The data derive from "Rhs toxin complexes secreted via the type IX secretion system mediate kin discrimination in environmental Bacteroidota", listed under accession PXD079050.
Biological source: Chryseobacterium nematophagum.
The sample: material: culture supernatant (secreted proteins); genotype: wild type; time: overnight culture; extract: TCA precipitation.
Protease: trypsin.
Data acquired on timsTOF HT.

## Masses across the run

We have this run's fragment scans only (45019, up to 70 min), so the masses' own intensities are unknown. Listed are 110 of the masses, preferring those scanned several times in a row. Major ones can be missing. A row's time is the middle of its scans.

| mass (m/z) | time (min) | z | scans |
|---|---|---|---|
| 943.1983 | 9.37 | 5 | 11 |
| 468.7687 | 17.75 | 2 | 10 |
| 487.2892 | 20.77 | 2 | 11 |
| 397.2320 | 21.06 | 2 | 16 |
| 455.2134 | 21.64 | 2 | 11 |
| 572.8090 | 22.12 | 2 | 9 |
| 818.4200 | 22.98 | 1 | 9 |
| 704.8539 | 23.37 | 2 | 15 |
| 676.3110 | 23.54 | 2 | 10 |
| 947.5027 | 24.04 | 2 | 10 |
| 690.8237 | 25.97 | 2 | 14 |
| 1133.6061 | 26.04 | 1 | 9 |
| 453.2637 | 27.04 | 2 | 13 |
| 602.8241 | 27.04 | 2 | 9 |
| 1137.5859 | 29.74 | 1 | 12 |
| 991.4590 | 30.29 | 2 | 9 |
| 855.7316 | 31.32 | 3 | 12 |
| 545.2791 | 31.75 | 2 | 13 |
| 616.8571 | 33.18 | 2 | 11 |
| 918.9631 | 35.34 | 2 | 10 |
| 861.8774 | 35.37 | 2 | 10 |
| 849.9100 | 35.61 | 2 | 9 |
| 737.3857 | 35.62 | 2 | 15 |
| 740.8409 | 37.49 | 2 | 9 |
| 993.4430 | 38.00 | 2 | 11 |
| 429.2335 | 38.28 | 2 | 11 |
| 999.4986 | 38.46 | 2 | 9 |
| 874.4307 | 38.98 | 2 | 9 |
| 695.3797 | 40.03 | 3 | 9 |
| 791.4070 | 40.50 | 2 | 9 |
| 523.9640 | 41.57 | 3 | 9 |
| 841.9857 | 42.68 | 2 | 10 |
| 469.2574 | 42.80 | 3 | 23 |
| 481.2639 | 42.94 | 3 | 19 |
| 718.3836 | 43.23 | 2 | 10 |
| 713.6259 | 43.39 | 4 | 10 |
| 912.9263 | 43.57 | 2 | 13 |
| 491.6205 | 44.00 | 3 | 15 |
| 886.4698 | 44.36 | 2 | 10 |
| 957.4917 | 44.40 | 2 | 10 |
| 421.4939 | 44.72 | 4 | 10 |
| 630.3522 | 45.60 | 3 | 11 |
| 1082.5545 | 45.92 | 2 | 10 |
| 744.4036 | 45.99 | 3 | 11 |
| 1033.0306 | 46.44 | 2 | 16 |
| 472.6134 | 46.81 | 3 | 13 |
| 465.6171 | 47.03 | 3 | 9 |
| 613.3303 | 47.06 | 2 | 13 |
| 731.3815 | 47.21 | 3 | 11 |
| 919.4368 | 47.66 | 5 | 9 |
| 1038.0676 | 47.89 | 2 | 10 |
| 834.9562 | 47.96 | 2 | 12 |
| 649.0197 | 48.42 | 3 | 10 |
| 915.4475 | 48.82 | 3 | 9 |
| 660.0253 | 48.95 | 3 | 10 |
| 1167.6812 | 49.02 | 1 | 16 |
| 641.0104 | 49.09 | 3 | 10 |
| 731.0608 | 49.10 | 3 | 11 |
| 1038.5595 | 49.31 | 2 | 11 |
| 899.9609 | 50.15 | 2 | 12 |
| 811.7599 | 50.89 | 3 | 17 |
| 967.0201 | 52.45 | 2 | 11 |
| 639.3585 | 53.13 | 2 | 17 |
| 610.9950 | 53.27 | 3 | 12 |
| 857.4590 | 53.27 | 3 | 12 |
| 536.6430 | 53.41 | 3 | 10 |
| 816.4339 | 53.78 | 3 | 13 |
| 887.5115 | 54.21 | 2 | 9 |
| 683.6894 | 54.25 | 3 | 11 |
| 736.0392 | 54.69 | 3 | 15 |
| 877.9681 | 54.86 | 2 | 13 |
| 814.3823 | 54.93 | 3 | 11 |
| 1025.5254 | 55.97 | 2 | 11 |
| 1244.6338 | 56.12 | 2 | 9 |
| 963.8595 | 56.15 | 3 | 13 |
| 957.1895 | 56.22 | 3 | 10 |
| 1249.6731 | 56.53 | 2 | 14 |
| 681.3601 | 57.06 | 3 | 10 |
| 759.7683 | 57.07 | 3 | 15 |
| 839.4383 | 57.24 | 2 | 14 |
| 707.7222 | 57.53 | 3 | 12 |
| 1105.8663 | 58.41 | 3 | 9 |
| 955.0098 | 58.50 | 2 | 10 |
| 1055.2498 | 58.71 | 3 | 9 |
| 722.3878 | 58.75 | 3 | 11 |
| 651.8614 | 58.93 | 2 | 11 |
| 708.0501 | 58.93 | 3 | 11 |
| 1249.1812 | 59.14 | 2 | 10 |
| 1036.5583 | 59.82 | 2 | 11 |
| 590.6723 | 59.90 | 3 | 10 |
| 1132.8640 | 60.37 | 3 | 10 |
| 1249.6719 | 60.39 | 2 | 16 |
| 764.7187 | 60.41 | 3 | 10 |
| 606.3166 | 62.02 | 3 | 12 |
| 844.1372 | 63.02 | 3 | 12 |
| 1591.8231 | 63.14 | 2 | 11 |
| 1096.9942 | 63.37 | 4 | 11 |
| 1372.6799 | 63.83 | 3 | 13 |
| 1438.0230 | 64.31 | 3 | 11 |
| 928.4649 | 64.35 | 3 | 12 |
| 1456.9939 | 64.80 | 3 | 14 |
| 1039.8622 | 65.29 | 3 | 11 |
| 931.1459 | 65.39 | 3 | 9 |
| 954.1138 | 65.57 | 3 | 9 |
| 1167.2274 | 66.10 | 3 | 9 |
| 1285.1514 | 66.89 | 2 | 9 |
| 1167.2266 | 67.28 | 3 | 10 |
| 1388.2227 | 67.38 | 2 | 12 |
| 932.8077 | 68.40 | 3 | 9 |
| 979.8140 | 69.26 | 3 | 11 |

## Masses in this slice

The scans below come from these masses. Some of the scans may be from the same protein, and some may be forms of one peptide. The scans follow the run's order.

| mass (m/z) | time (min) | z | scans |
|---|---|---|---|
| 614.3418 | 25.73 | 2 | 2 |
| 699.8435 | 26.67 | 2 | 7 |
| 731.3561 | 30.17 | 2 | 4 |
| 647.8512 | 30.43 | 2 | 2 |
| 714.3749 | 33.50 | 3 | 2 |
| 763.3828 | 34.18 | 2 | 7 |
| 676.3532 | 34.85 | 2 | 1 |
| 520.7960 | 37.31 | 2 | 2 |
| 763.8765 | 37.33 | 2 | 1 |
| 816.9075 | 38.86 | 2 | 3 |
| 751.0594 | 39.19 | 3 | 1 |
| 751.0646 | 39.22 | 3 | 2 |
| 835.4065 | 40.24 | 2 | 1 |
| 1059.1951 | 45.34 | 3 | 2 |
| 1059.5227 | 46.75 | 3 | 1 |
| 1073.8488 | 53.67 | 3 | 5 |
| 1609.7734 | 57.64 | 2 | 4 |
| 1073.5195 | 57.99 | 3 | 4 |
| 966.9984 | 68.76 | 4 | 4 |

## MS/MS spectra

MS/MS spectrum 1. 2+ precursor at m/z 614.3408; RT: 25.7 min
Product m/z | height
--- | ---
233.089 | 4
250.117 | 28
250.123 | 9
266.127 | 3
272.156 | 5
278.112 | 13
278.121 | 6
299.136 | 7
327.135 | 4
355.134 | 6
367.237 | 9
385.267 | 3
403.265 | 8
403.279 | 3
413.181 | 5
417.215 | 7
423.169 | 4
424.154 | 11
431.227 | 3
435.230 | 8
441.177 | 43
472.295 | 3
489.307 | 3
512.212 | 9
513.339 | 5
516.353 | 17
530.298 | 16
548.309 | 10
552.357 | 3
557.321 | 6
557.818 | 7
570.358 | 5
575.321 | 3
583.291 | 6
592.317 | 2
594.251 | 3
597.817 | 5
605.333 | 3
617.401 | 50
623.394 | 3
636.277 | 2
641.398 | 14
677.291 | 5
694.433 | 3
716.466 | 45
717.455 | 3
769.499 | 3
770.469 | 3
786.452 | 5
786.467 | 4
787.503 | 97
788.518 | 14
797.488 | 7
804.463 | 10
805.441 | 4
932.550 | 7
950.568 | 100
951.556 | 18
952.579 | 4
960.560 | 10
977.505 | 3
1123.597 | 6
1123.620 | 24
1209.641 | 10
Sequences that fit:
1. NYYAVTLKQK: very high
Protein: Streptolysin O (D1632_04105, A0A3M7LGB3)
Peak assignments: 250.117 -> a2, 278.112 -> b2, 327.135 -> int. YY, 403.265 -> y3, 413.181 -> a3, 423.169 -> b3-H2O, 424.154 -> b3-NH3, 441.177 -> b3, 512.212 -> b4, 516.353 -> y4, 548.309 -> y9-H2O²⁺, 557.321 -> y9²⁺, 557.818 -> y9²⁺ 13C, 594.251 -> b5-NH3, 605.333 -> prec-H2O²⁺, 617.401 -> y5, 716.466 -> y6, 769.499 -> y7-H2O, 770.469 -> y7-NH3, 787.503 -> y7, 932.550 -> y8-H2O, 950.568 -> y8

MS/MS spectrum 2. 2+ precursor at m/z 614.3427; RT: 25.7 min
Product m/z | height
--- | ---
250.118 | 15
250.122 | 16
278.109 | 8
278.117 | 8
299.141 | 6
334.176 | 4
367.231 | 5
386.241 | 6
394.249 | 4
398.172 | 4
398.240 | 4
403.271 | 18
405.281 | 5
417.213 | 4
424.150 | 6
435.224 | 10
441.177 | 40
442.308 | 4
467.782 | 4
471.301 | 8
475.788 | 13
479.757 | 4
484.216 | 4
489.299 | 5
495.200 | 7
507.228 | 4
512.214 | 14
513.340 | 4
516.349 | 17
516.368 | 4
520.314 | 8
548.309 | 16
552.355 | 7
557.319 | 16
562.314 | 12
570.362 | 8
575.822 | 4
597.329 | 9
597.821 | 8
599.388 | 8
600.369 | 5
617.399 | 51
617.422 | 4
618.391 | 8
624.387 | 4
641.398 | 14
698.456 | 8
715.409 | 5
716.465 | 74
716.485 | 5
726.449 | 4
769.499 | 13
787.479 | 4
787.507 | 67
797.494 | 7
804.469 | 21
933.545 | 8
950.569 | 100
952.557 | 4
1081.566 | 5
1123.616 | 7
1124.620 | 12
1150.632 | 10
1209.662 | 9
Same precursor as scan 1 and at about the same time. The peaks in common include that scan's b4, y3, y4, y5, y6, y7, y8 and y9²⁺.
Sequences that fit:
1. NYYAVTLKQK: very high
Protein: Streptolysin O (D1632_04105, A0A3M7LGB3)
Peak assignments: 250.118 -> a2, 278.117 -> b2, 334.176 -> int. YAV, 386.241 -> y3-NH3, 398.172 -> int. YYA, 403.271 -> y3, 424.150 -> b3-NH3, 435.224 -> int. YAVT, 441.177 -> b3, 475.788 -> y8²⁺, 484.216 -> a4, 512.214 -> b4, 516.349 -> y4, 548.309 -> y9-H2O²⁺, 557.319 -> y9²⁺, 599.388 -> y5-H2O, 600.369 -> y5-NH3, 617.399 -> y5, 698.456 -> y6-H2O, 716.465 -> y6, 769.499 -> y7-H2O, 787.507 -> y7, 933.545 -> y8-NH3, 950.569 -> y8, 1081.566 -> b9

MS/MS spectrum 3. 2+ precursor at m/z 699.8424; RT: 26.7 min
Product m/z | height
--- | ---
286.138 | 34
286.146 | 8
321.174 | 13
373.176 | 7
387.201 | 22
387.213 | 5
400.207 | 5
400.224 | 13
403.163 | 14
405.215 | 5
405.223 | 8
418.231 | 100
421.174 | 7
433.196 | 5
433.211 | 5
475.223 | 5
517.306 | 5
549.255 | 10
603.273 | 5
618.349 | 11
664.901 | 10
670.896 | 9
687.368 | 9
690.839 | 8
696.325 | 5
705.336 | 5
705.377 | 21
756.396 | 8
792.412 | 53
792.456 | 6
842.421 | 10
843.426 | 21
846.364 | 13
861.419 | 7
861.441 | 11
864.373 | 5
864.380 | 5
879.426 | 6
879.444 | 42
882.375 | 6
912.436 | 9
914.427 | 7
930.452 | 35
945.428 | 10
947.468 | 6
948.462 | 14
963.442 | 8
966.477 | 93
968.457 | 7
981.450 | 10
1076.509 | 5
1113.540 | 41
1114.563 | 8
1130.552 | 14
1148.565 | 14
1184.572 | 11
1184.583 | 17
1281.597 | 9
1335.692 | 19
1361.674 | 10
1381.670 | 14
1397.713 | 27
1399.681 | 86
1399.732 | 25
Sequences that fit:
1. VDAFSSSSTVPSSK: very high
Protein: Streptolysin O (D1632_04105, A0A3M7LGB3)
Peak assignments: 286.138 -> b3, 321.174 -> y3, 400.224 -> y4-H2O, 405.215 -> a4, 418.231 -> y4, 421.174 -> int. DAFS, 433.211 -> b4, 475.223 -> y10-NH3²⁺, 517.306 -> y5, 618.349 -> y6, 687.368 -> y7-H2O, 690.839 -> prec-H2O²⁺, 705.377 -> y7, 792.412 -> y8, 861.441 -> y9-H2O, 864.373 -> b9-H2O, 879.444 -> y9, 882.375 -> b9, 948.462 -> y10-H2O, 963.442 -> b10-H2O, 966.477 -> y10, 981.450 -> b10, 1113.540 -> y11, 1184.583 -> y12, 1281.597 -> y13-H2O

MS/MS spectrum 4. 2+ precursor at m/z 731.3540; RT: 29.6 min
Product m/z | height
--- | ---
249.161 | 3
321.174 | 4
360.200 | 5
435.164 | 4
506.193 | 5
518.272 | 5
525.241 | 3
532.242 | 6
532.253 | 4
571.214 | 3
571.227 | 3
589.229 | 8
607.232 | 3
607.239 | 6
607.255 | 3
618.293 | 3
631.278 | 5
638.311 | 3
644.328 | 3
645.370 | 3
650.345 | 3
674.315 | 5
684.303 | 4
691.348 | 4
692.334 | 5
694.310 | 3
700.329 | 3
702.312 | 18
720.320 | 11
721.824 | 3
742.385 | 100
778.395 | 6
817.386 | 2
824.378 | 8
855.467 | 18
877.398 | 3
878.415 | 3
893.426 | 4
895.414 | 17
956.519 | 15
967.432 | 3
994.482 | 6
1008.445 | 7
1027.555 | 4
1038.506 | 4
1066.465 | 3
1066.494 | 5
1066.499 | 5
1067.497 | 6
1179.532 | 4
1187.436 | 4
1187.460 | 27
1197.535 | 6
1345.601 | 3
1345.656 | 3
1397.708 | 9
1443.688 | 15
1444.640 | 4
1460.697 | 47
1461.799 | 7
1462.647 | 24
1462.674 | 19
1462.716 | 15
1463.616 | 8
Sequences that fit:
1. TGQ[+0.9840]M[+15.9949]ATIPIGDQGR: high
Protein: Streptolysin O (D1632_04105, A0A3M7LGB3)
Peak assignments: 360.200 -> y3, 506.193 -> b5, 532.242 -> y5, 589.229 -> b6-H2O, 607.239 -> b6, 692.334 -> a7, 702.312 -> b7-H2O, 720.320 -> b7, 742.385 -> y7, 817.386 -> b8, 855.467 -> y8, 956.519 -> y9, 1027.555 -> y10, 1038.506 -> b11-CH4SO

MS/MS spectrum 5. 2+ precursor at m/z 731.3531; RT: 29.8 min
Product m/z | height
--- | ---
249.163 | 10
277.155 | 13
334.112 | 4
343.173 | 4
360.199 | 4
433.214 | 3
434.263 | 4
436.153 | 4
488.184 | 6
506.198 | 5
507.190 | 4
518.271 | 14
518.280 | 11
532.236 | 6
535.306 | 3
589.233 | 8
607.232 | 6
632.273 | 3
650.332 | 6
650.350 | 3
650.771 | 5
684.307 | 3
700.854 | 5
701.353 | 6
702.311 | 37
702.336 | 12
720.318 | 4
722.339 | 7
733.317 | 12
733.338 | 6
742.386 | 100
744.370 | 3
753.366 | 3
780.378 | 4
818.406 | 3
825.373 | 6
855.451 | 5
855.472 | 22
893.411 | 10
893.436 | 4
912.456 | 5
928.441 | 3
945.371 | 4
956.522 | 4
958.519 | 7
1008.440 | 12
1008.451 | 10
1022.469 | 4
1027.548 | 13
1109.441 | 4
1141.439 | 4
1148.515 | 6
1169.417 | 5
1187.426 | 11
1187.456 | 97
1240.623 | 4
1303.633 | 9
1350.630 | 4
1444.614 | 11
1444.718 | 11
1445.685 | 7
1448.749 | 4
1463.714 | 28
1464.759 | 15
Same precursor as scan 4 and at about the same time. Shared peaks include that scan's b5, b6, b7, y3, y7, y8, y9 and y10.
Sequences that fit:
1. TGQ[+0.9840]M[+15.9949]ATIPIGDQGR: high
Protein: Streptolysin O (D1632_04105, A0A3M7LGB3)
Peak assignments: 343.173 -> y3-NH3, 360.199 -> y3, 433.214 -> int. M[+15.9949]ATI, 488.184 -> b5-H2O, 506.198 -> b5, 589.233 -> b6-H2O, 607.232 -> b6, 702.311 -> b7-H2O, 720.318 -> b7, 722.339 -> prec-H2O²⁺, 742.386 -> y7, 855.472 -> y8, 912.456 -> b9-H2O, 956.522 -> y9, 1027.548 -> y10, 1303.633 -> y12

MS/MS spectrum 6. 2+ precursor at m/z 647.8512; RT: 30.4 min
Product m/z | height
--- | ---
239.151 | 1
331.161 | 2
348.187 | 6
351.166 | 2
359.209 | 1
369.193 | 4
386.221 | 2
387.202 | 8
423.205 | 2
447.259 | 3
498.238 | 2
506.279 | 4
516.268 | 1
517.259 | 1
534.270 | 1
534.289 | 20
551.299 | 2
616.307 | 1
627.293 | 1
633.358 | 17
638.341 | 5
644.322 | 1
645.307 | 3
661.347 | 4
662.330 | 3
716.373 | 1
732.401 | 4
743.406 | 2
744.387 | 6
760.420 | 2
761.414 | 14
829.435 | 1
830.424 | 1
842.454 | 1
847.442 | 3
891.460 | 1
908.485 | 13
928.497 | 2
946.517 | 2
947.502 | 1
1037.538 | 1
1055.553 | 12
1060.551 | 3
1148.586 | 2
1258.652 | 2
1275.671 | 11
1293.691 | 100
Sequences that fit:
1. [-17.0265]-QKFFQVSVNSK: high
Protein: Streptolysin O (D1632_04105, A0A3M7LGB3)
Peak assignments: 331.161 -> y3-NH3, 348.187 -> y3, 359.209 -> a3, 369.193 -> b3-H2O, 387.202 -> b3, 423.205 -> int. FFQ, 447.259 -> y4, 506.279 -> a4, 516.268 -> b4-H2O, 517.259 -> y5-NH3, 534.270 -> b4, 534.289 -> y5, 551.299 -> int. KFFQ, 633.358 -> y6, 644.322 -> b5-H2O, 645.307 -> b5-NH3, 662.330 -> b5, 743.406 -> y7-H2O, 744.387 -> y7-NH3, 761.414 -> y7, 830.424 -> b7-H2O, 891.460 -> y8-NH3, 908.485 -> y8, 947.502 -> b8, 1037.538 -> y9-H2O, 1055.553 -> y9, 1148.586 -> b10

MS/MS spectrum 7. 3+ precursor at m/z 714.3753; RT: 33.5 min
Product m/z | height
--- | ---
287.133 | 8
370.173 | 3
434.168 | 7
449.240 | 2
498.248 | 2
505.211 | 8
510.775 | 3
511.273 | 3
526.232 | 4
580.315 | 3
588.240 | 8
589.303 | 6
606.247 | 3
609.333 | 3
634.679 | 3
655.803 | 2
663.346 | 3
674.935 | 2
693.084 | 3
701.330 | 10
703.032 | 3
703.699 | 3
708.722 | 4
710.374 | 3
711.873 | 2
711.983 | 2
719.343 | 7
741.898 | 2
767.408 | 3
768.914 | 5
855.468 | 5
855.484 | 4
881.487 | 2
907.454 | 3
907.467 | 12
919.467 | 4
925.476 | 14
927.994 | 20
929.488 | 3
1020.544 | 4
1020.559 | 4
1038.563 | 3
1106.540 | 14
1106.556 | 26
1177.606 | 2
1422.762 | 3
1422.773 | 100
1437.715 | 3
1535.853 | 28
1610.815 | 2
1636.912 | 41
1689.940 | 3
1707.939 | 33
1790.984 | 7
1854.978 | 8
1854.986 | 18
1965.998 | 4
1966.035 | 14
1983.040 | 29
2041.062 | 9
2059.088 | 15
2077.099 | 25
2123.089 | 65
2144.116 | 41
Sequences that fit:
1. TGQM[+15.9949]ATIPIGDQGRNPIEVK: high
Protein: Streptolysin O (D1632_04105, A0A3M7LGB3)
Peak assignments: 287.133 -> b3, 370.173 -> b4-CH4SO, 434.168 -> b4, 505.211 -> b5, 588.240 -> b6-H2O, 606.247 -> b6, 701.330 -> b7-H2O, 719.343 -> b7, 919.467 -> y17-NH3²⁺, 927.994 -> y17²⁺, 929.488 -> b9, 1020.544 -> y19²⁺, 1422.773 -> y13, 1535.853 -> y14, 1636.912 -> y15, 1689.940 -> y16-H2O, 1707.939 -> y16, 1790.984 -> y17-CH4SO, 1854.978 -> y17, 1965.998 -> y18-NH3, 1983.040 -> y18

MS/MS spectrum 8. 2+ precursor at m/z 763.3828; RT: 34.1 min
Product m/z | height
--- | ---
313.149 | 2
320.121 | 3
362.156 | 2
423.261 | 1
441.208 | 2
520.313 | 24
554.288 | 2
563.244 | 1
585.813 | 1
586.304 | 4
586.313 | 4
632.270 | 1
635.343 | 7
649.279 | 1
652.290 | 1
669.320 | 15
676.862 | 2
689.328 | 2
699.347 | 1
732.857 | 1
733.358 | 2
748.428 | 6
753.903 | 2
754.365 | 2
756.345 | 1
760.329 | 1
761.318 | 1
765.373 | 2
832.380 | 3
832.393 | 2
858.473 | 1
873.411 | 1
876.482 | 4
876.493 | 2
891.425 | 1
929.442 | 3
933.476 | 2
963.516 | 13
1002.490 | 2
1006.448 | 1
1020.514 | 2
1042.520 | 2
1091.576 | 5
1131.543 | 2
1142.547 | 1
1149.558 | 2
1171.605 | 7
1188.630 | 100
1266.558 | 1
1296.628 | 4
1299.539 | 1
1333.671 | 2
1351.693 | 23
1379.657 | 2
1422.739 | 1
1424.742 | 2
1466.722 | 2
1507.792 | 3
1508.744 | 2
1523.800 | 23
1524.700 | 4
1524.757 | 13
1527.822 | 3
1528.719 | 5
Sequences that fit:
1. SSYPQSQIDPYIK: low
2. SSYPQSQLDPYIK: low
Protein: Streptolysin O (D1632_04105, A0A3M7LGB3)
Peak assignments under the best match: 313.149 -> int. PQS, 320.121 -> b3-H2O, 423.261 -> y3, 441.208 -> int. PQSQ, 520.313 -> y4, 563.244 -> b5, 585.813 -> y10-H2O²⁺, 586.304 -> y10-NH3²⁺, 632.270 -> b6-H2O, 635.343 -> y5, 669.320 -> int. PQSQID, 748.428 -> y6, 760.329 -> b7-H2O, 761.318 -> b7-NH3, 858.473 -> y7-H2O, 873.411 -> b8-H2O, 876.482 -> y7, 891.425 -> b8, 963.516 -> y8, 1006.448 -> b9, 1091.576 -> y9, 1171.605 -> y10-NH3, 1188.630 -> y10, 1266.558 -> b11, 1333.671 -> y11-H2O, 1351.693 -> y11, 1379.657 -> b12

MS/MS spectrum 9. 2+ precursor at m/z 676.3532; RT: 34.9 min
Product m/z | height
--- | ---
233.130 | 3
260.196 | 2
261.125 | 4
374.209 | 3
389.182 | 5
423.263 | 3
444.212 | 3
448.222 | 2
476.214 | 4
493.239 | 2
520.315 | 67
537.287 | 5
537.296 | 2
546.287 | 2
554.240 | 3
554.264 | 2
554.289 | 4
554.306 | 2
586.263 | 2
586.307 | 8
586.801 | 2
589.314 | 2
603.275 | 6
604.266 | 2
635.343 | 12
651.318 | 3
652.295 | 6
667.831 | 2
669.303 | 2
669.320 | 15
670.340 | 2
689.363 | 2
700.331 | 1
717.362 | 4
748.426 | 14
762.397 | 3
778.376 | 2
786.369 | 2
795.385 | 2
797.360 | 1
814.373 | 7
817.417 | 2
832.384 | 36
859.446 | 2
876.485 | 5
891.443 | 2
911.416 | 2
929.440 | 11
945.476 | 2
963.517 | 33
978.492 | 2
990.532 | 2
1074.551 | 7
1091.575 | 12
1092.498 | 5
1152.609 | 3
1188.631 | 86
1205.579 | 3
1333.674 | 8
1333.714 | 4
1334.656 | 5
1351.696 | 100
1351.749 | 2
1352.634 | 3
Sequences that fit:
1. YPQSQIDPYIK: low
2. YPQSQLDPYIK: low
Protein: Streptolysin O (D1632_04105, A0A3M7LGB3)
Peak assignments under the best match: 233.130 -> a2, 260.196 -> y2, 261.125 -> b2, 374.209 -> int. PYI, 389.182 -> b3, 423.263 -> y3, 444.212 -> int. SQID, 448.222 -> a4, 476.214 -> b4, 520.315 -> y4, 537.287 -> y9-H2O²⁺, 546.287 -> y9²⁺, 586.263 -> b5-H2O, 586.307 -> y10-NH3²⁺, 604.266 -> b5, 635.343 -> y5, 667.831 -> prec-NH3²⁺, 669.320 -> int. PQSQID, 689.363 -> a6, 700.331 -> b6-NH3, 717.362 -> b6, 748.426 -> y6, 814.373 -> b7-H2O, 832.384 -> b7, 859.446 -> y7-NH3, 876.485 -> y7, 911.416 -> b8-H2O, 929.440 -> b8, 963.517 -> y8, 1074.551 -> y9-NH3, 1091.575 -> y9, 1092.498 -> b9, 1188.631 -> y10, 1205.579 -> b10, 1351.696 -> prec

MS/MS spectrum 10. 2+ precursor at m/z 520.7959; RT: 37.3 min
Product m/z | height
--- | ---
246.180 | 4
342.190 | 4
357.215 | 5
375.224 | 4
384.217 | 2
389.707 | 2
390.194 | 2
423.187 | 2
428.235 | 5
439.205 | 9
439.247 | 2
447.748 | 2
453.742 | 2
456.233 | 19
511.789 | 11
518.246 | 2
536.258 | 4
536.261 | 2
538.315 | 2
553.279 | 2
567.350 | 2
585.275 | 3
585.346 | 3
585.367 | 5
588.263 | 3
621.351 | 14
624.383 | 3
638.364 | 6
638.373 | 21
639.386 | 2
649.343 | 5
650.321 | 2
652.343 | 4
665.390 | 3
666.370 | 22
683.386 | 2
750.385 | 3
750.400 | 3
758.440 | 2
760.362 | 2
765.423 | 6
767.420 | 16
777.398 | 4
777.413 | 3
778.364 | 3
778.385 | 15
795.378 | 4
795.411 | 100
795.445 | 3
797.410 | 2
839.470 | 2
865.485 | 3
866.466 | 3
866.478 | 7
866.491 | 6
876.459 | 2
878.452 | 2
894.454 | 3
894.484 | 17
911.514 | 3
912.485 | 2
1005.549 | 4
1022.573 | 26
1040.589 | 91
Sequences that fit:
1. QGRNPIEVK: very high
Protein: Streptolysin O (D1632_04105, A0A3M7LGB3)
Peak assignments: 246.180 -> y2, 342.190 -> b3, 357.215 -> y3-H2O, 375.224 -> y3, 428.235 -> a4, 439.205 -> b4-NH3, 447.748 -> b8²⁺, 456.233 -> b4, 511.789 -> prec-H2O²⁺, 536.258 -> b5-NH3, 553.279 -> b5, 567.350 -> y5-H2O, 585.367 -> y5, 638.373 -> a6, 649.343 -> b6-NH3, 666.370 -> b6, 767.420 -> a7, 777.398 -> b7-H2O, 778.385 -> b7-NH3, 795.411 -> b7, 866.491 -> a8, 876.459 -> b8-H2O, 894.484 -> b8, 1040.589 -> prec

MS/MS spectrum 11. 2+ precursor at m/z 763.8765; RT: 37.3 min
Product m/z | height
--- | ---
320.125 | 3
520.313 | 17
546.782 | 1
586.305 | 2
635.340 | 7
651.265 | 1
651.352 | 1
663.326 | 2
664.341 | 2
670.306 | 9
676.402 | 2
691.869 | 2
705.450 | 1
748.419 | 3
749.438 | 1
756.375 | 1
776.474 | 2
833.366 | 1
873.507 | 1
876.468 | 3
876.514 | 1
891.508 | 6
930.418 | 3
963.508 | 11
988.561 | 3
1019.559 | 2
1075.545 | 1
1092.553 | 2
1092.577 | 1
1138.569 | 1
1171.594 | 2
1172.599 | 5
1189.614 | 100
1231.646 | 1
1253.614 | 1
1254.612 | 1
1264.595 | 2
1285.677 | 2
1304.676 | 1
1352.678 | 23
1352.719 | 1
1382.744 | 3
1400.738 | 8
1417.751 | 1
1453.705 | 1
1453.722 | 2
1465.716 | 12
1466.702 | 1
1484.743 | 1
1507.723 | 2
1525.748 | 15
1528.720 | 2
Sequences that fit:
1. SSYPQ[+0.9840]SQIDPYIK: low
2. SSYPQ[+0.9840]SQLDPYIK: low
Protein: Streptolysin O (D1632_04105, A0A3M7LGB3)
Peak assignments under the best match: 320.125 -> b3-H2O, 520.313 -> y4, 546.782 -> y9²⁺, 586.305 -> y10-H2O²⁺, 635.340 -> y5, 651.265 -> b6, 670.306 -> int. PQ[+0.9840]SQID, 748.419 -> y6, 876.468 -> y7, 963.508 -> y8, 1075.545 -> y9-NH3, 1092.553 -> y9, 1171.594 -> y10-H2O, 1172.599 -> y10-NH3, 1189.614 -> y10, 1352.678 -> y11

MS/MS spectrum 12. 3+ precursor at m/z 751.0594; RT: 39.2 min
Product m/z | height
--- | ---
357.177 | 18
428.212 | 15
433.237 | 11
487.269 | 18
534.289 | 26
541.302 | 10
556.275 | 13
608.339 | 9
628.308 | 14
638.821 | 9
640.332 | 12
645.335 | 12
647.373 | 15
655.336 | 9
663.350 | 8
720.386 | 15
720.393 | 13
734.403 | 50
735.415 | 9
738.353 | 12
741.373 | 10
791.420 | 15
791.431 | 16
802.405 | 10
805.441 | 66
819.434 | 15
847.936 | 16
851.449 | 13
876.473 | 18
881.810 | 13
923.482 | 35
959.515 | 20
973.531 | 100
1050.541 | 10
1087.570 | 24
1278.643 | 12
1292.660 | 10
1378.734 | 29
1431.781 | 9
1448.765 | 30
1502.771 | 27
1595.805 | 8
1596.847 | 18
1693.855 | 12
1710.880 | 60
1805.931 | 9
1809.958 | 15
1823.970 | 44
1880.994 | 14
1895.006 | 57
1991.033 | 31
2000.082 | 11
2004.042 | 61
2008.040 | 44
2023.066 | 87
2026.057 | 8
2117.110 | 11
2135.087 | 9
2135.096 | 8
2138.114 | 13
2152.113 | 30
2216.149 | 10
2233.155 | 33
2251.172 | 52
Sequences that fit:
1. VEQALNFAYKNPAASITASQK: very high
Protein: Streptolysin O (D1632_04105, A0A3M7LGB3)
Peak assignments: 357.177 -> b3, 428.212 -> b4, 433.237 -> y4, 487.269 -> y10²⁺, 534.289 -> y5, 541.302 -> b5, 608.339 -> y12²⁺, 647.373 -> y6, 655.336 -> b6, 734.403 -> y7, 802.405 -> b7, 805.441 -> y8, 876.473 -> y9, 973.531 -> y10, 1087.570 -> y11, 1278.643 -> b11, 1378.734 -> y13, 1431.781 -> y14-H2O, 1596.847 -> y15, 1693.855 -> y16-NH3, 1710.880 -> y16, 1805.931 -> y17-H2O, 1823.970 -> y17, 1895.006 -> y18, 2023.066 -> y19, 2135.087 -> y20-NH3, 2152.113 -> y20, 2251.172 -> prec

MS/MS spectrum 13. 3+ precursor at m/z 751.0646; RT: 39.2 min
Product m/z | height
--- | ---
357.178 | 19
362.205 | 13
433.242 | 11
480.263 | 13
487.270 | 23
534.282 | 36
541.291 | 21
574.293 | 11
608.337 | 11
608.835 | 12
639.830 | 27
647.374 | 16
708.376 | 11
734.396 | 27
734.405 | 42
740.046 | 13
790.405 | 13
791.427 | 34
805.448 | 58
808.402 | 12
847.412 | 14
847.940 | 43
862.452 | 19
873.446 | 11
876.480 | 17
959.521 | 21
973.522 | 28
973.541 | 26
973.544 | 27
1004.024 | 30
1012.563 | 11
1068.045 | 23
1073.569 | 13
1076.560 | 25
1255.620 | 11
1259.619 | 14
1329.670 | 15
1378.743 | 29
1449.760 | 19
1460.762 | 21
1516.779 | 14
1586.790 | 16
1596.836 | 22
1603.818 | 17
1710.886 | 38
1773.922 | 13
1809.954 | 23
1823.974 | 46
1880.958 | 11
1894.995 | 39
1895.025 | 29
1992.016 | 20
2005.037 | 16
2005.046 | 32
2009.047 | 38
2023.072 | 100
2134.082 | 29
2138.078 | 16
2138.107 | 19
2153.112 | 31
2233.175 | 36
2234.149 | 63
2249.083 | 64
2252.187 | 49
The same precursor as scan 12 and at about the same time. Recurring here: that scan's y10²⁺, y12²⁺, y13, y15, y16, y17, y18 and y19.
Sequences that fit:
1. VEQALNFAYKNPAASITASQK: very high
Protein: Streptolysin O (D1632_04105, A0A3M7LGB3)
Peak assignments: 357.178 -> b3, 362.205 -> y3, 433.242 -> y4, 487.270 -> y10²⁺, 534.282 -> y5, 541.291 -> b5, 574.293 -> b10-NH3²⁺, 608.337 -> y12²⁺, 608.835 -> y12²⁺ 13C, 639.830 -> b11²⁺, 647.374 -> y6, 734.405 -> y7, 790.405 -> y15-NH3²⁺, 805.448 -> y8, 873.446 -> b8, 876.480 -> y9, 973.522 -> y10, 1068.045 -> y20-NH3²⁺, 1076.560 -> y20²⁺, 1378.743 -> y13, 1449.760 -> y14, 1586.790 -> b15-H2O, 1596.836 -> y15, 1710.886 -> y16, 1823.974 -> y17, 1894.995 -> y18, 2005.046 -> y19-H2O, 2023.072 -> y19, 2134.082 -> y20-H2O

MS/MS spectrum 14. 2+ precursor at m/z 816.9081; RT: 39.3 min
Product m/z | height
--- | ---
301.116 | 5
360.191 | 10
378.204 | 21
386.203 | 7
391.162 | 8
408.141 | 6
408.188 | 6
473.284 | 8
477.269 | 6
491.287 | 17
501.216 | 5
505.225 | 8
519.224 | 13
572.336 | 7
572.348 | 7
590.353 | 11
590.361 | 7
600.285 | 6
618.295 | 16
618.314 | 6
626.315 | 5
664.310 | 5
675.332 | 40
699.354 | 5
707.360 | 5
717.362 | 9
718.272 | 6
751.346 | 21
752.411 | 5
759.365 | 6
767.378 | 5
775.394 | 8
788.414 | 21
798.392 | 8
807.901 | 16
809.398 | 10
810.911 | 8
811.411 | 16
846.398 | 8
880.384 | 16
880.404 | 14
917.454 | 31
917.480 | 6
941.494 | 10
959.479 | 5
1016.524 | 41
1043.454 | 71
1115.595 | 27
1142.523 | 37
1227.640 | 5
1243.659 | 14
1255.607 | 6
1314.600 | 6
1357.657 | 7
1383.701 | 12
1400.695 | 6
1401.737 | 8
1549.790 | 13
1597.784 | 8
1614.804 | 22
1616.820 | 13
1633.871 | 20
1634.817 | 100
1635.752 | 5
Sequences that fit:
1. LYTLVYESEESATK: very high
Protein: Streptolysin O (D1632_04105, A0A3M7LGB3)
Peak assignments: 360.191 -> b3-H2O, 378.204 -> b3, 477.269 -> int. YTLV, 491.287 -> b4, 572.348 -> b5-H2O, 590.353 -> b5, 664.310 -> y6, 751.346 -> y7, 807.901 -> prec-H2O²⁺, 880.384 -> y8, 1043.454 -> y9, 1142.523 -> y10, 1255.607 -> y11, 1314.600 -> b11
Probably mixed in: MTSAQVVELGLNDEK (2+), giving 391.162 -> b4, 505.225 -> y4, 519.224 -> b5, 618.295 -> b6, 675.332 -> y6, 717.362 -> b7, 788.414 -> y7, 846.398 -> b8, 917.454 -> y8, 1016.524 -> y9, 1115.595 -> y10, 1243.659 -> y11

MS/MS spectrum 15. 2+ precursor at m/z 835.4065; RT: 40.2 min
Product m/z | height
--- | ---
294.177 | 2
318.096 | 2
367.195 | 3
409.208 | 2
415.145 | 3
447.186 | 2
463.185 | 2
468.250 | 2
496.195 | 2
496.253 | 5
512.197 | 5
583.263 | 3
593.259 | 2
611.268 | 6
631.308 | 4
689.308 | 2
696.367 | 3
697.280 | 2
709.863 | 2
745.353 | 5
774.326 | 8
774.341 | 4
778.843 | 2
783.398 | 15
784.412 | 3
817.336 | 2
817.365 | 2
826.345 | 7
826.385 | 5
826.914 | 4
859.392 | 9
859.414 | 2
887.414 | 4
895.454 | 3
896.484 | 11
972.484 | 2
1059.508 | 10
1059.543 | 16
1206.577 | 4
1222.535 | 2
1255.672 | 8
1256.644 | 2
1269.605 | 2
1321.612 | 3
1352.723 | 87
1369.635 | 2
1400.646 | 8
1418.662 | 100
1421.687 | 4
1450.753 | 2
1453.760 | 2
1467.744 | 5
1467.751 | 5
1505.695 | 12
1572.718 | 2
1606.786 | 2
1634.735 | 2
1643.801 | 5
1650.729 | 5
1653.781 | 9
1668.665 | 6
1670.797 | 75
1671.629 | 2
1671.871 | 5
Sequences that fit:
1. SDN[+0.9840]PPVYISTVTYGR: very high
Protein: Streptolysin O (D1632_04105, A0A3M7LGB3)
Peak assignments: 318.096 -> b3, 409.208 -> int. N[+0.9840]PPV, 415.145 -> b4, 496.253 -> y4, 512.197 -> b5, 593.259 -> b6-H2O, 611.268 -> b6, 696.367 -> y6, 774.326 -> b7, 783.398 -> y7, 859.414 -> a8, 887.414 -> b8, 896.484 -> y8, 1059.543 -> y9, 1255.672 -> y11, 1352.723 -> y12, 1467.751 -> y13

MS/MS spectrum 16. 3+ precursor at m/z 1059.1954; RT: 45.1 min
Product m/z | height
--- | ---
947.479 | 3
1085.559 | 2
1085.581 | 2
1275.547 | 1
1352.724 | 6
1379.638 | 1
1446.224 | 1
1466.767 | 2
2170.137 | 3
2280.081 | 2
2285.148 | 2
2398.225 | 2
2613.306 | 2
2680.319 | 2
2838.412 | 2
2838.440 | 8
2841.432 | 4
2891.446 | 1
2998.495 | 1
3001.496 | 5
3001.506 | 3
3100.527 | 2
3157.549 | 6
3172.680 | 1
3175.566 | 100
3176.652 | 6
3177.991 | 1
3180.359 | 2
Sequences that fit:
1. SSYPQSQLDPYIKSDNPPVYISTVTYGR: low
2. SSYPQSQIDPYIKSDNPPVYISTVTYGR: low
Protein: Streptolysin O (D1632_04105, A0A3M7LGB3)
Peak assignments under the best match: 1085.559 -> y19²⁺, 1352.724 -> y12, 1379.638 -> b12, 1466.767 -> y13, 2170.137 -> y19, 2280.081 -> b20, 2285.148 -> y20, 2398.225 -> y21, 2613.306 -> y23, 2680.319 -> b24, 2838.440 -> y25, 3001.496 -> b27, 3175.566 -> prec

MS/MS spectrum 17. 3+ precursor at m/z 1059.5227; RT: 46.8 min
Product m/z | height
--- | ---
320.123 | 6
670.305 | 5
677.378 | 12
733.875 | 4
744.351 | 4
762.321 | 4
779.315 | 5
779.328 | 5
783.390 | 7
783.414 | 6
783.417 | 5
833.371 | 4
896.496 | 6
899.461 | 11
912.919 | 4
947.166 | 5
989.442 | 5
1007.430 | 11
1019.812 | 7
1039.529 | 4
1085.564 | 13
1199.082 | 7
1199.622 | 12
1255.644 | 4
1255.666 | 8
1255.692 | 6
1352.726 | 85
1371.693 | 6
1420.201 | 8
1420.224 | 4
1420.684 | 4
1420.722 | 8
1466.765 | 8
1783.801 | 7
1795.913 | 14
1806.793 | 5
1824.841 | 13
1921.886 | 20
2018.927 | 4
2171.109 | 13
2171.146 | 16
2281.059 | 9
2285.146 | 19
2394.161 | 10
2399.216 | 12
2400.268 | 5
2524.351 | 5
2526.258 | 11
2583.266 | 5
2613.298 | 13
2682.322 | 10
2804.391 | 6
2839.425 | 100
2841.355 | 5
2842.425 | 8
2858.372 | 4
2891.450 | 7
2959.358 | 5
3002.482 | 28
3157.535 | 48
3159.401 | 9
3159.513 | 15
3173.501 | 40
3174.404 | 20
Sequences that fit:
1. SSYPQ[+0.9840]SQLDPYIKSDNPPVYISTVTYGR: low
2. SSYPQ[+0.9840]SQIDPYIKSDNPPVYISTVTYGR: low
3. SSYPQSQ[+0.9840]LDPYIKSDNPPVYISTVTYGR: very low
Protein: Streptolysin O (D1632_04105, A0A3M7LGB3)
Peak assignments under the best match: 320.123 -> b3-H2O, 670.305 -> int. PQ[+0.9840]SQLD, 733.875 -> y13²⁺, 779.315 -> b7, 783.390 -> y7, 896.496 -> y8, 912.919 -> b16²⁺, 1007.430 -> b9, 1085.564 -> y19²⁺, 1199.622 -> y21²⁺, 1255.666 -> y11, 1352.726 -> y12, 1371.693 -> y24²⁺, 1420.201 -> y25²⁺, 1466.765 -> y13, 1806.793 -> b16-H2O, 1824.841 -> b16, 1921.886 -> b17, 2018.927 -> b18, 2281.059 -> b20, 2285.146 -> y20, 2394.161 -> b21, 2526.258 -> y22, 2613.298 -> y23, 2839.425 -> y25, 3002.482 -> b27

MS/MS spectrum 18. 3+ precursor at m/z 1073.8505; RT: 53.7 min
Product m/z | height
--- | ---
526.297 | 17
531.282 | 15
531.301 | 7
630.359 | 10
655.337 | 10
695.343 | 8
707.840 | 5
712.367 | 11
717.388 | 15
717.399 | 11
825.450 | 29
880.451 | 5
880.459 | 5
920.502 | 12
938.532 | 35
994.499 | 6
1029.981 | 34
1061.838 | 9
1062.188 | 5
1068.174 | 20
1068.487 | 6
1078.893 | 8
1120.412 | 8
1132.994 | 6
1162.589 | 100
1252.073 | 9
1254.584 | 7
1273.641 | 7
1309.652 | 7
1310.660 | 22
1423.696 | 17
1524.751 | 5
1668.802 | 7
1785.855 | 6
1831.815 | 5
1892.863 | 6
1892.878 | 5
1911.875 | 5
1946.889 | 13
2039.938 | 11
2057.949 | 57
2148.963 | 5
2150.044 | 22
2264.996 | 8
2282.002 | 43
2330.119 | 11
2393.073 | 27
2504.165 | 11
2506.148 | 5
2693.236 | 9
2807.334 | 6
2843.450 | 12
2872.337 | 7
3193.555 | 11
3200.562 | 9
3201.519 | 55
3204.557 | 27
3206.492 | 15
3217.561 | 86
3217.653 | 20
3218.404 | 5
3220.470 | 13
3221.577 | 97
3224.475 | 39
Sequences that fit:
1. VQNALGEIIN[+0.9840]GYYDSGTNFPANYSVDIQR: high
Protein: Streptolysin O (D1632_04105, A0A3M7LGB3)
Peak assignments: 526.297 -> b5, 531.282 -> y4, 630.359 -> y5, 655.337 -> y11²⁺, 695.343 -> b7-NH3, 712.367 -> b7, 717.388 -> y6, 825.450 -> b8, 880.451 -> y7, 938.532 -> b9, 994.499 -> y8, 1068.174 -> prec-NH3³⁺, 1132.994 -> y20-NH3²⁺, 1162.589 -> y10, 1254.584 -> y22²⁺, 1273.641 -> b12, 1309.652 -> y11, 1423.696 -> y12, 1524.751 -> y13, 1668.802 -> y15, 1892.863 -> b18-H2O, 1946.889 -> y17, 2039.938 -> b19-H2O, 2057.949 -> b19, 2148.963 -> y19-H2O, 2264.996 -> y20-NH3, 2282.002 -> y20, 2807.334 -> y25

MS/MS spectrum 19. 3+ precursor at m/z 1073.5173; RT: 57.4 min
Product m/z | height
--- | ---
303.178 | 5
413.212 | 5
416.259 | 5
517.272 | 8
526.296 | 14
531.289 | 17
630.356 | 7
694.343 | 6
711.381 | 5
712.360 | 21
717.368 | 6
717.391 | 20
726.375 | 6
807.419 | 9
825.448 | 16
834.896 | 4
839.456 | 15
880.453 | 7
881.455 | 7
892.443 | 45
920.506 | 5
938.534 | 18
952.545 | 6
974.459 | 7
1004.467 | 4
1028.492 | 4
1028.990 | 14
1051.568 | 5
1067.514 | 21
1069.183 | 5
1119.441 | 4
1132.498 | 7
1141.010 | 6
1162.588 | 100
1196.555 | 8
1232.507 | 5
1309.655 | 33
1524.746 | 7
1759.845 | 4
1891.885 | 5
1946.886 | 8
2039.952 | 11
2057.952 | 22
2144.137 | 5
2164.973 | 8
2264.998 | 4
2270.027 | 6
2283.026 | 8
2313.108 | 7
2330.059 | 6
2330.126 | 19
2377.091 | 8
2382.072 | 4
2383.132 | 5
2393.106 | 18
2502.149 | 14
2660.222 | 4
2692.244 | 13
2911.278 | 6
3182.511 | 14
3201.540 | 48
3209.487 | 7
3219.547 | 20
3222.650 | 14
Relative to scan 18, this peptide measures about 1.00 Da lighter. The peaks in common include that scan's y4, y5, y6, y7, y10, y11, y13 and y17.
Sequences that fit:
1. VQNALGEIINGYYDSGTNFPANYSVDIQR: very high
Protein: Streptolysin O (D1632_04105, A0A3M7LGB3)
Peak assignments: 303.178 -> y2, 413.212 -> b4, 416.259 -> y3, 526.296 -> b5, 531.289 -> y4, 630.356 -> y5, 694.343 -> b7-H2O, 712.360 -> b7, 717.391 -> y6, 825.448 -> b8, 834.896 -> y15²⁺, 880.453 -> y7, 881.455 -> y7 13C, 920.506 -> b9-H2O, 938.534 -> b9, 1067.514 -> prec-H2O³⁺, 1132.498 -> y20-NH3²⁺, 1141.010 -> y20²⁺, 1162.588 -> y10, 1309.655 -> y11, 1524.746 -> y13, 1891.885 -> b18-H2O, 1946.886 -> y17, 2039.952 -> b19-NH3, 2377.091 -> y21-NH3, 2502.149 -> b23

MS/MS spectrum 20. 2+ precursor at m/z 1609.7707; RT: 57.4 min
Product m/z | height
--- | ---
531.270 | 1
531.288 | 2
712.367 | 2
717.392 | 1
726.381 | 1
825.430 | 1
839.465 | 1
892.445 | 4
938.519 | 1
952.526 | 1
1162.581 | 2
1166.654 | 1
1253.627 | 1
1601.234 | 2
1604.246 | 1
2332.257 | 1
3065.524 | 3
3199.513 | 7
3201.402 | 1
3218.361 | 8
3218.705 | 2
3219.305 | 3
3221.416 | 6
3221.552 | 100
The same neutral mass as scan 19, at another charge and at about the same time. Shared peaks include that scan's b7, b8, b9, y4, y6 and y10.
Sequences that fit:
1. VQNALGEIINGYYDSGTNFPANYSVDIQR: low
Protein: Streptolysin O (D1632_04105, A0A3M7LGB3), if the peptide is right
Peak assignments: 531.288 -> y4, 712.367 -> b7, 717.392 -> y6, 825.430 -> b8, 938.519 -> b9, 1162.581 -> y10, 1601.234 -> prec-NH3²⁺

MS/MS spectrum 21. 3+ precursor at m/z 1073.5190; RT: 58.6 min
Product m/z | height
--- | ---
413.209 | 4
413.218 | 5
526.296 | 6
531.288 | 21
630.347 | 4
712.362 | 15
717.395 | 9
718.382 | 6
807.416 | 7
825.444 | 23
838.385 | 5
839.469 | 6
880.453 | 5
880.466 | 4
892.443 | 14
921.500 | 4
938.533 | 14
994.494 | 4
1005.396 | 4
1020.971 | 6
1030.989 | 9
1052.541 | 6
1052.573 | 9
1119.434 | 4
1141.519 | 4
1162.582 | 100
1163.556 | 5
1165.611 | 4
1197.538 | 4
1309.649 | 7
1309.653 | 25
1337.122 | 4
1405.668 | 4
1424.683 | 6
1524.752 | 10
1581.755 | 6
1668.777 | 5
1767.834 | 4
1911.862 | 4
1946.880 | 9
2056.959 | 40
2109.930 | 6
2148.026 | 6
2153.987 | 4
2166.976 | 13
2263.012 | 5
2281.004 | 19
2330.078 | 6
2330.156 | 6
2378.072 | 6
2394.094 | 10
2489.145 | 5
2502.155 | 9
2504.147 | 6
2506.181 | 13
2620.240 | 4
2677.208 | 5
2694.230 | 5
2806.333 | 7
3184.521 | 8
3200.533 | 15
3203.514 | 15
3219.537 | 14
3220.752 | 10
The same precursor as scan 19. Shared peaks include scan 19's y4, y5, y6, y7, y10, y11, y13 and y17.
Sequences that fit:
1. VQNALGEIINGYYDSGTNFPANYSVDIQR: very high
Protein: Streptolysin O (D1632_04105, A0A3M7LGB3)
Peak assignments: 413.218 -> b4, 526.296 -> b5, 531.288 -> y4, 630.347 -> y5, 712.362 -> b7, 717.395 -> y6, 825.444 -> b8, 880.453 -> y7, 921.500 -> b9-NH3, 938.533 -> b9, 994.494 -> y8, 1052.573 -> b10, 1162.582 -> y10, 1197.538 -> y21²⁺, 1309.653 -> y11, 1405.668 -> y12-H2O, 1524.752 -> y13, 1581.755 -> y14, 1668.777 -> y15, 1946.880 -> y17, 2056.959 -> b19, 2109.930 -> y18, 2153.987 -> b20, 2166.976 -> y19, 2263.012 -> y20-H2O, 2281.004 -> y20, 2394.094 -> y21, 2489.145 -> y22-H2O, 2502.155 -> b23, 2806.333 -> y25

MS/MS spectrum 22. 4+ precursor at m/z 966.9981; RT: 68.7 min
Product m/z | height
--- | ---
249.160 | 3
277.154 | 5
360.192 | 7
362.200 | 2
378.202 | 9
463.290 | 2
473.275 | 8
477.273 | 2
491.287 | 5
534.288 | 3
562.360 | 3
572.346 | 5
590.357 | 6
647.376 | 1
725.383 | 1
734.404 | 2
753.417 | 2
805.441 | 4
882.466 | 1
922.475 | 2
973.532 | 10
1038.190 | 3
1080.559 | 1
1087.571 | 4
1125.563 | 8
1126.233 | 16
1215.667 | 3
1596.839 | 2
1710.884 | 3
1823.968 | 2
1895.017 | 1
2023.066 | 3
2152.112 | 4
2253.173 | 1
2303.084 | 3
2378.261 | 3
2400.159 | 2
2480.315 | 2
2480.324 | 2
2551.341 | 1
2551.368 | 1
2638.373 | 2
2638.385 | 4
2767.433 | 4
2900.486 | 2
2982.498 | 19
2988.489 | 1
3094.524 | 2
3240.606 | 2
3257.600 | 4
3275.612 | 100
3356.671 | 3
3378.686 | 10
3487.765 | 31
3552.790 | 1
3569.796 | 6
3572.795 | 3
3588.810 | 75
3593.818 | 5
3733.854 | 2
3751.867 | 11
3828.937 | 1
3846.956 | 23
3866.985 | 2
Against scan 13, this peptide measures about 1613.79 Da heavier. Shared peaks include that scan's y7, y8, y10, y15, y16, y17, y18 and y19.
Sequences that fit:
1. LYTLVYESEESATKVEQALNFAYKNPAASITASQK: very high
Protein: Streptolysin O (D1632_04105, A0A3M7LGB3)
Peak assignments: 249.160 -> a2, 277.154 -> b2, 360.192 -> b3-H2O, 362.200 -> y3, 378.202 -> b3, 463.290 -> a4, 473.275 -> b4-H2O, 477.273 -> int. YTLV, 491.287 -> b4, 534.288 -> y5, 562.360 -> a5, 572.346 -> b5-H2O, 590.357 -> b5, 647.376 -> y6, 725.383 -> y14²⁺, 734.404 -> y7, 753.417 -> b6, 805.441 -> y8, 882.466 -> b7, 973.532 -> y10, 1038.190 -> y29³⁺, 1087.571 -> y11, 1125.563 -> y31³⁺, 1215.667 -> y12, 1596.839 -> y15, 1710.884 -> y16, 1823.968 -> y17, 1895.017 -> y18, 2023.066 -> y19, 2152.112 -> y20, 2480.315 -> y23, 2551.341 -> y24, 2638.385 -> y25, 2767.433 -> y26, 3094.524 -> y29-H2O, 3257.600 -> y30-H2O, 3275.612 -> y30, 3356.671 -> y31-H2O, 3487.765 -> y32, 3572.795 -> b33-H2O, 3588.810 -> y33, 3733.854 -> y34-H2O, 3751.867 -> y34

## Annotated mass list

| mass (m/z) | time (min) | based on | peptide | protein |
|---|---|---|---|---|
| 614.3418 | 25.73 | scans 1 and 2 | NYYAVTLKQK | Streptolysin O (A0A3M7LGB3) |
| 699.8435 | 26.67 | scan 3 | VDAFSSSSTVPSSK | Streptolysin O (A0A3M7LGB3) |
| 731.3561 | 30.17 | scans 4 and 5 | TGQ[+0.9840]M[+15.9949]ATIPIGDQGR | Streptolysin O (A0A3M7LGB3) |
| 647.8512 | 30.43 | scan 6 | [-17.0265]-QKFFQVSVNSK | Streptolysin O (A0A3M7LGB3) |
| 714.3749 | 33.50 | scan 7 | TGQM[+15.9949]ATIPIGDQGRNPIEVK | Streptolysin O (A0A3M7LGB3) |
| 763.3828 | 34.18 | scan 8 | SSYPQSQIDPYIK (I or L uncertain) | Streptolysin O (A0A3M7LGB3) |
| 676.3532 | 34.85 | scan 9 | YPQSQIDPYIK (I or L uncertain) | Streptolysin O (A0A3M7LGB3) |
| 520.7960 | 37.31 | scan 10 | QGRNPIEVK | Streptolysin O (A0A3M7LGB3) |
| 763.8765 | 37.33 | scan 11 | SSYPQ[+0.9840]SQIDPYIK (I or L uncertain) | Streptolysin O (A0A3M7LGB3) |
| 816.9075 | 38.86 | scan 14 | LYTLVYESEESATK | Streptolysin O (A0A3M7LGB3) |
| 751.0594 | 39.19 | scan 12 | VEQALNFAYKNPAASITASQK | Streptolysin O (A0A3M7LGB3) |
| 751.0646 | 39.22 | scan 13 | VEQALNFAYKNPAASITASQK | Streptolysin O (A0A3M7LGB3) |
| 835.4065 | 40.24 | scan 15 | SDN[+0.9840]PPVYISTVTYGR | Streptolysin O (A0A3M7LGB3) |
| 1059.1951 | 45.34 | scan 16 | SSYPQSQLDPYIKSDNPPVYISTVTYGR (I or L uncertain) | Streptolysin O (A0A3M7LGB3) |
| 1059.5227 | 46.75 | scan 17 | SSYPQ[+0.9840]SQLDPYIKSDNPPVYISTVTYGR (site uncertain) | Streptolysin O (A0A3M7LGB3) |
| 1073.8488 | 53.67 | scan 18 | VQNALGEIIN[+0.9840]GYYDSGTNFPANYSVDIQR | Streptolysin O (A0A3M7LGB3) |
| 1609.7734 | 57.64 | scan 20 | VQNALGEIINGYYDSGTNFPANYSVDIQR (uncertain) | Streptolysin O (A0A3M7LGB3), if the peptide is right |
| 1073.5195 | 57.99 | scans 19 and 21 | VQNALGEIINGYYDSGTNFPANYSVDIQR | Streptolysin O (A0A3M7LGB3) |
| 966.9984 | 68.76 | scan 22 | LYTLVYESEESATKVEQALNFAYKNPAASITASQK | Streptolysin O (A0A3M7LGB3) |

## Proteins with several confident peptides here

- Scans 1, 2, 3, 4, 5, 6, 7, 8, 9, 10, 11, 12, 13, 14, 15, 16, 17, 18, 19, 21 and 22: 14 peptides of Streptolysin O (D1632_04105, A0A3M7LGB3). These scans cover residues 104-137, 147-175, 211-229 and 241-303 of its 531 residues. Scan 20 may belong here too.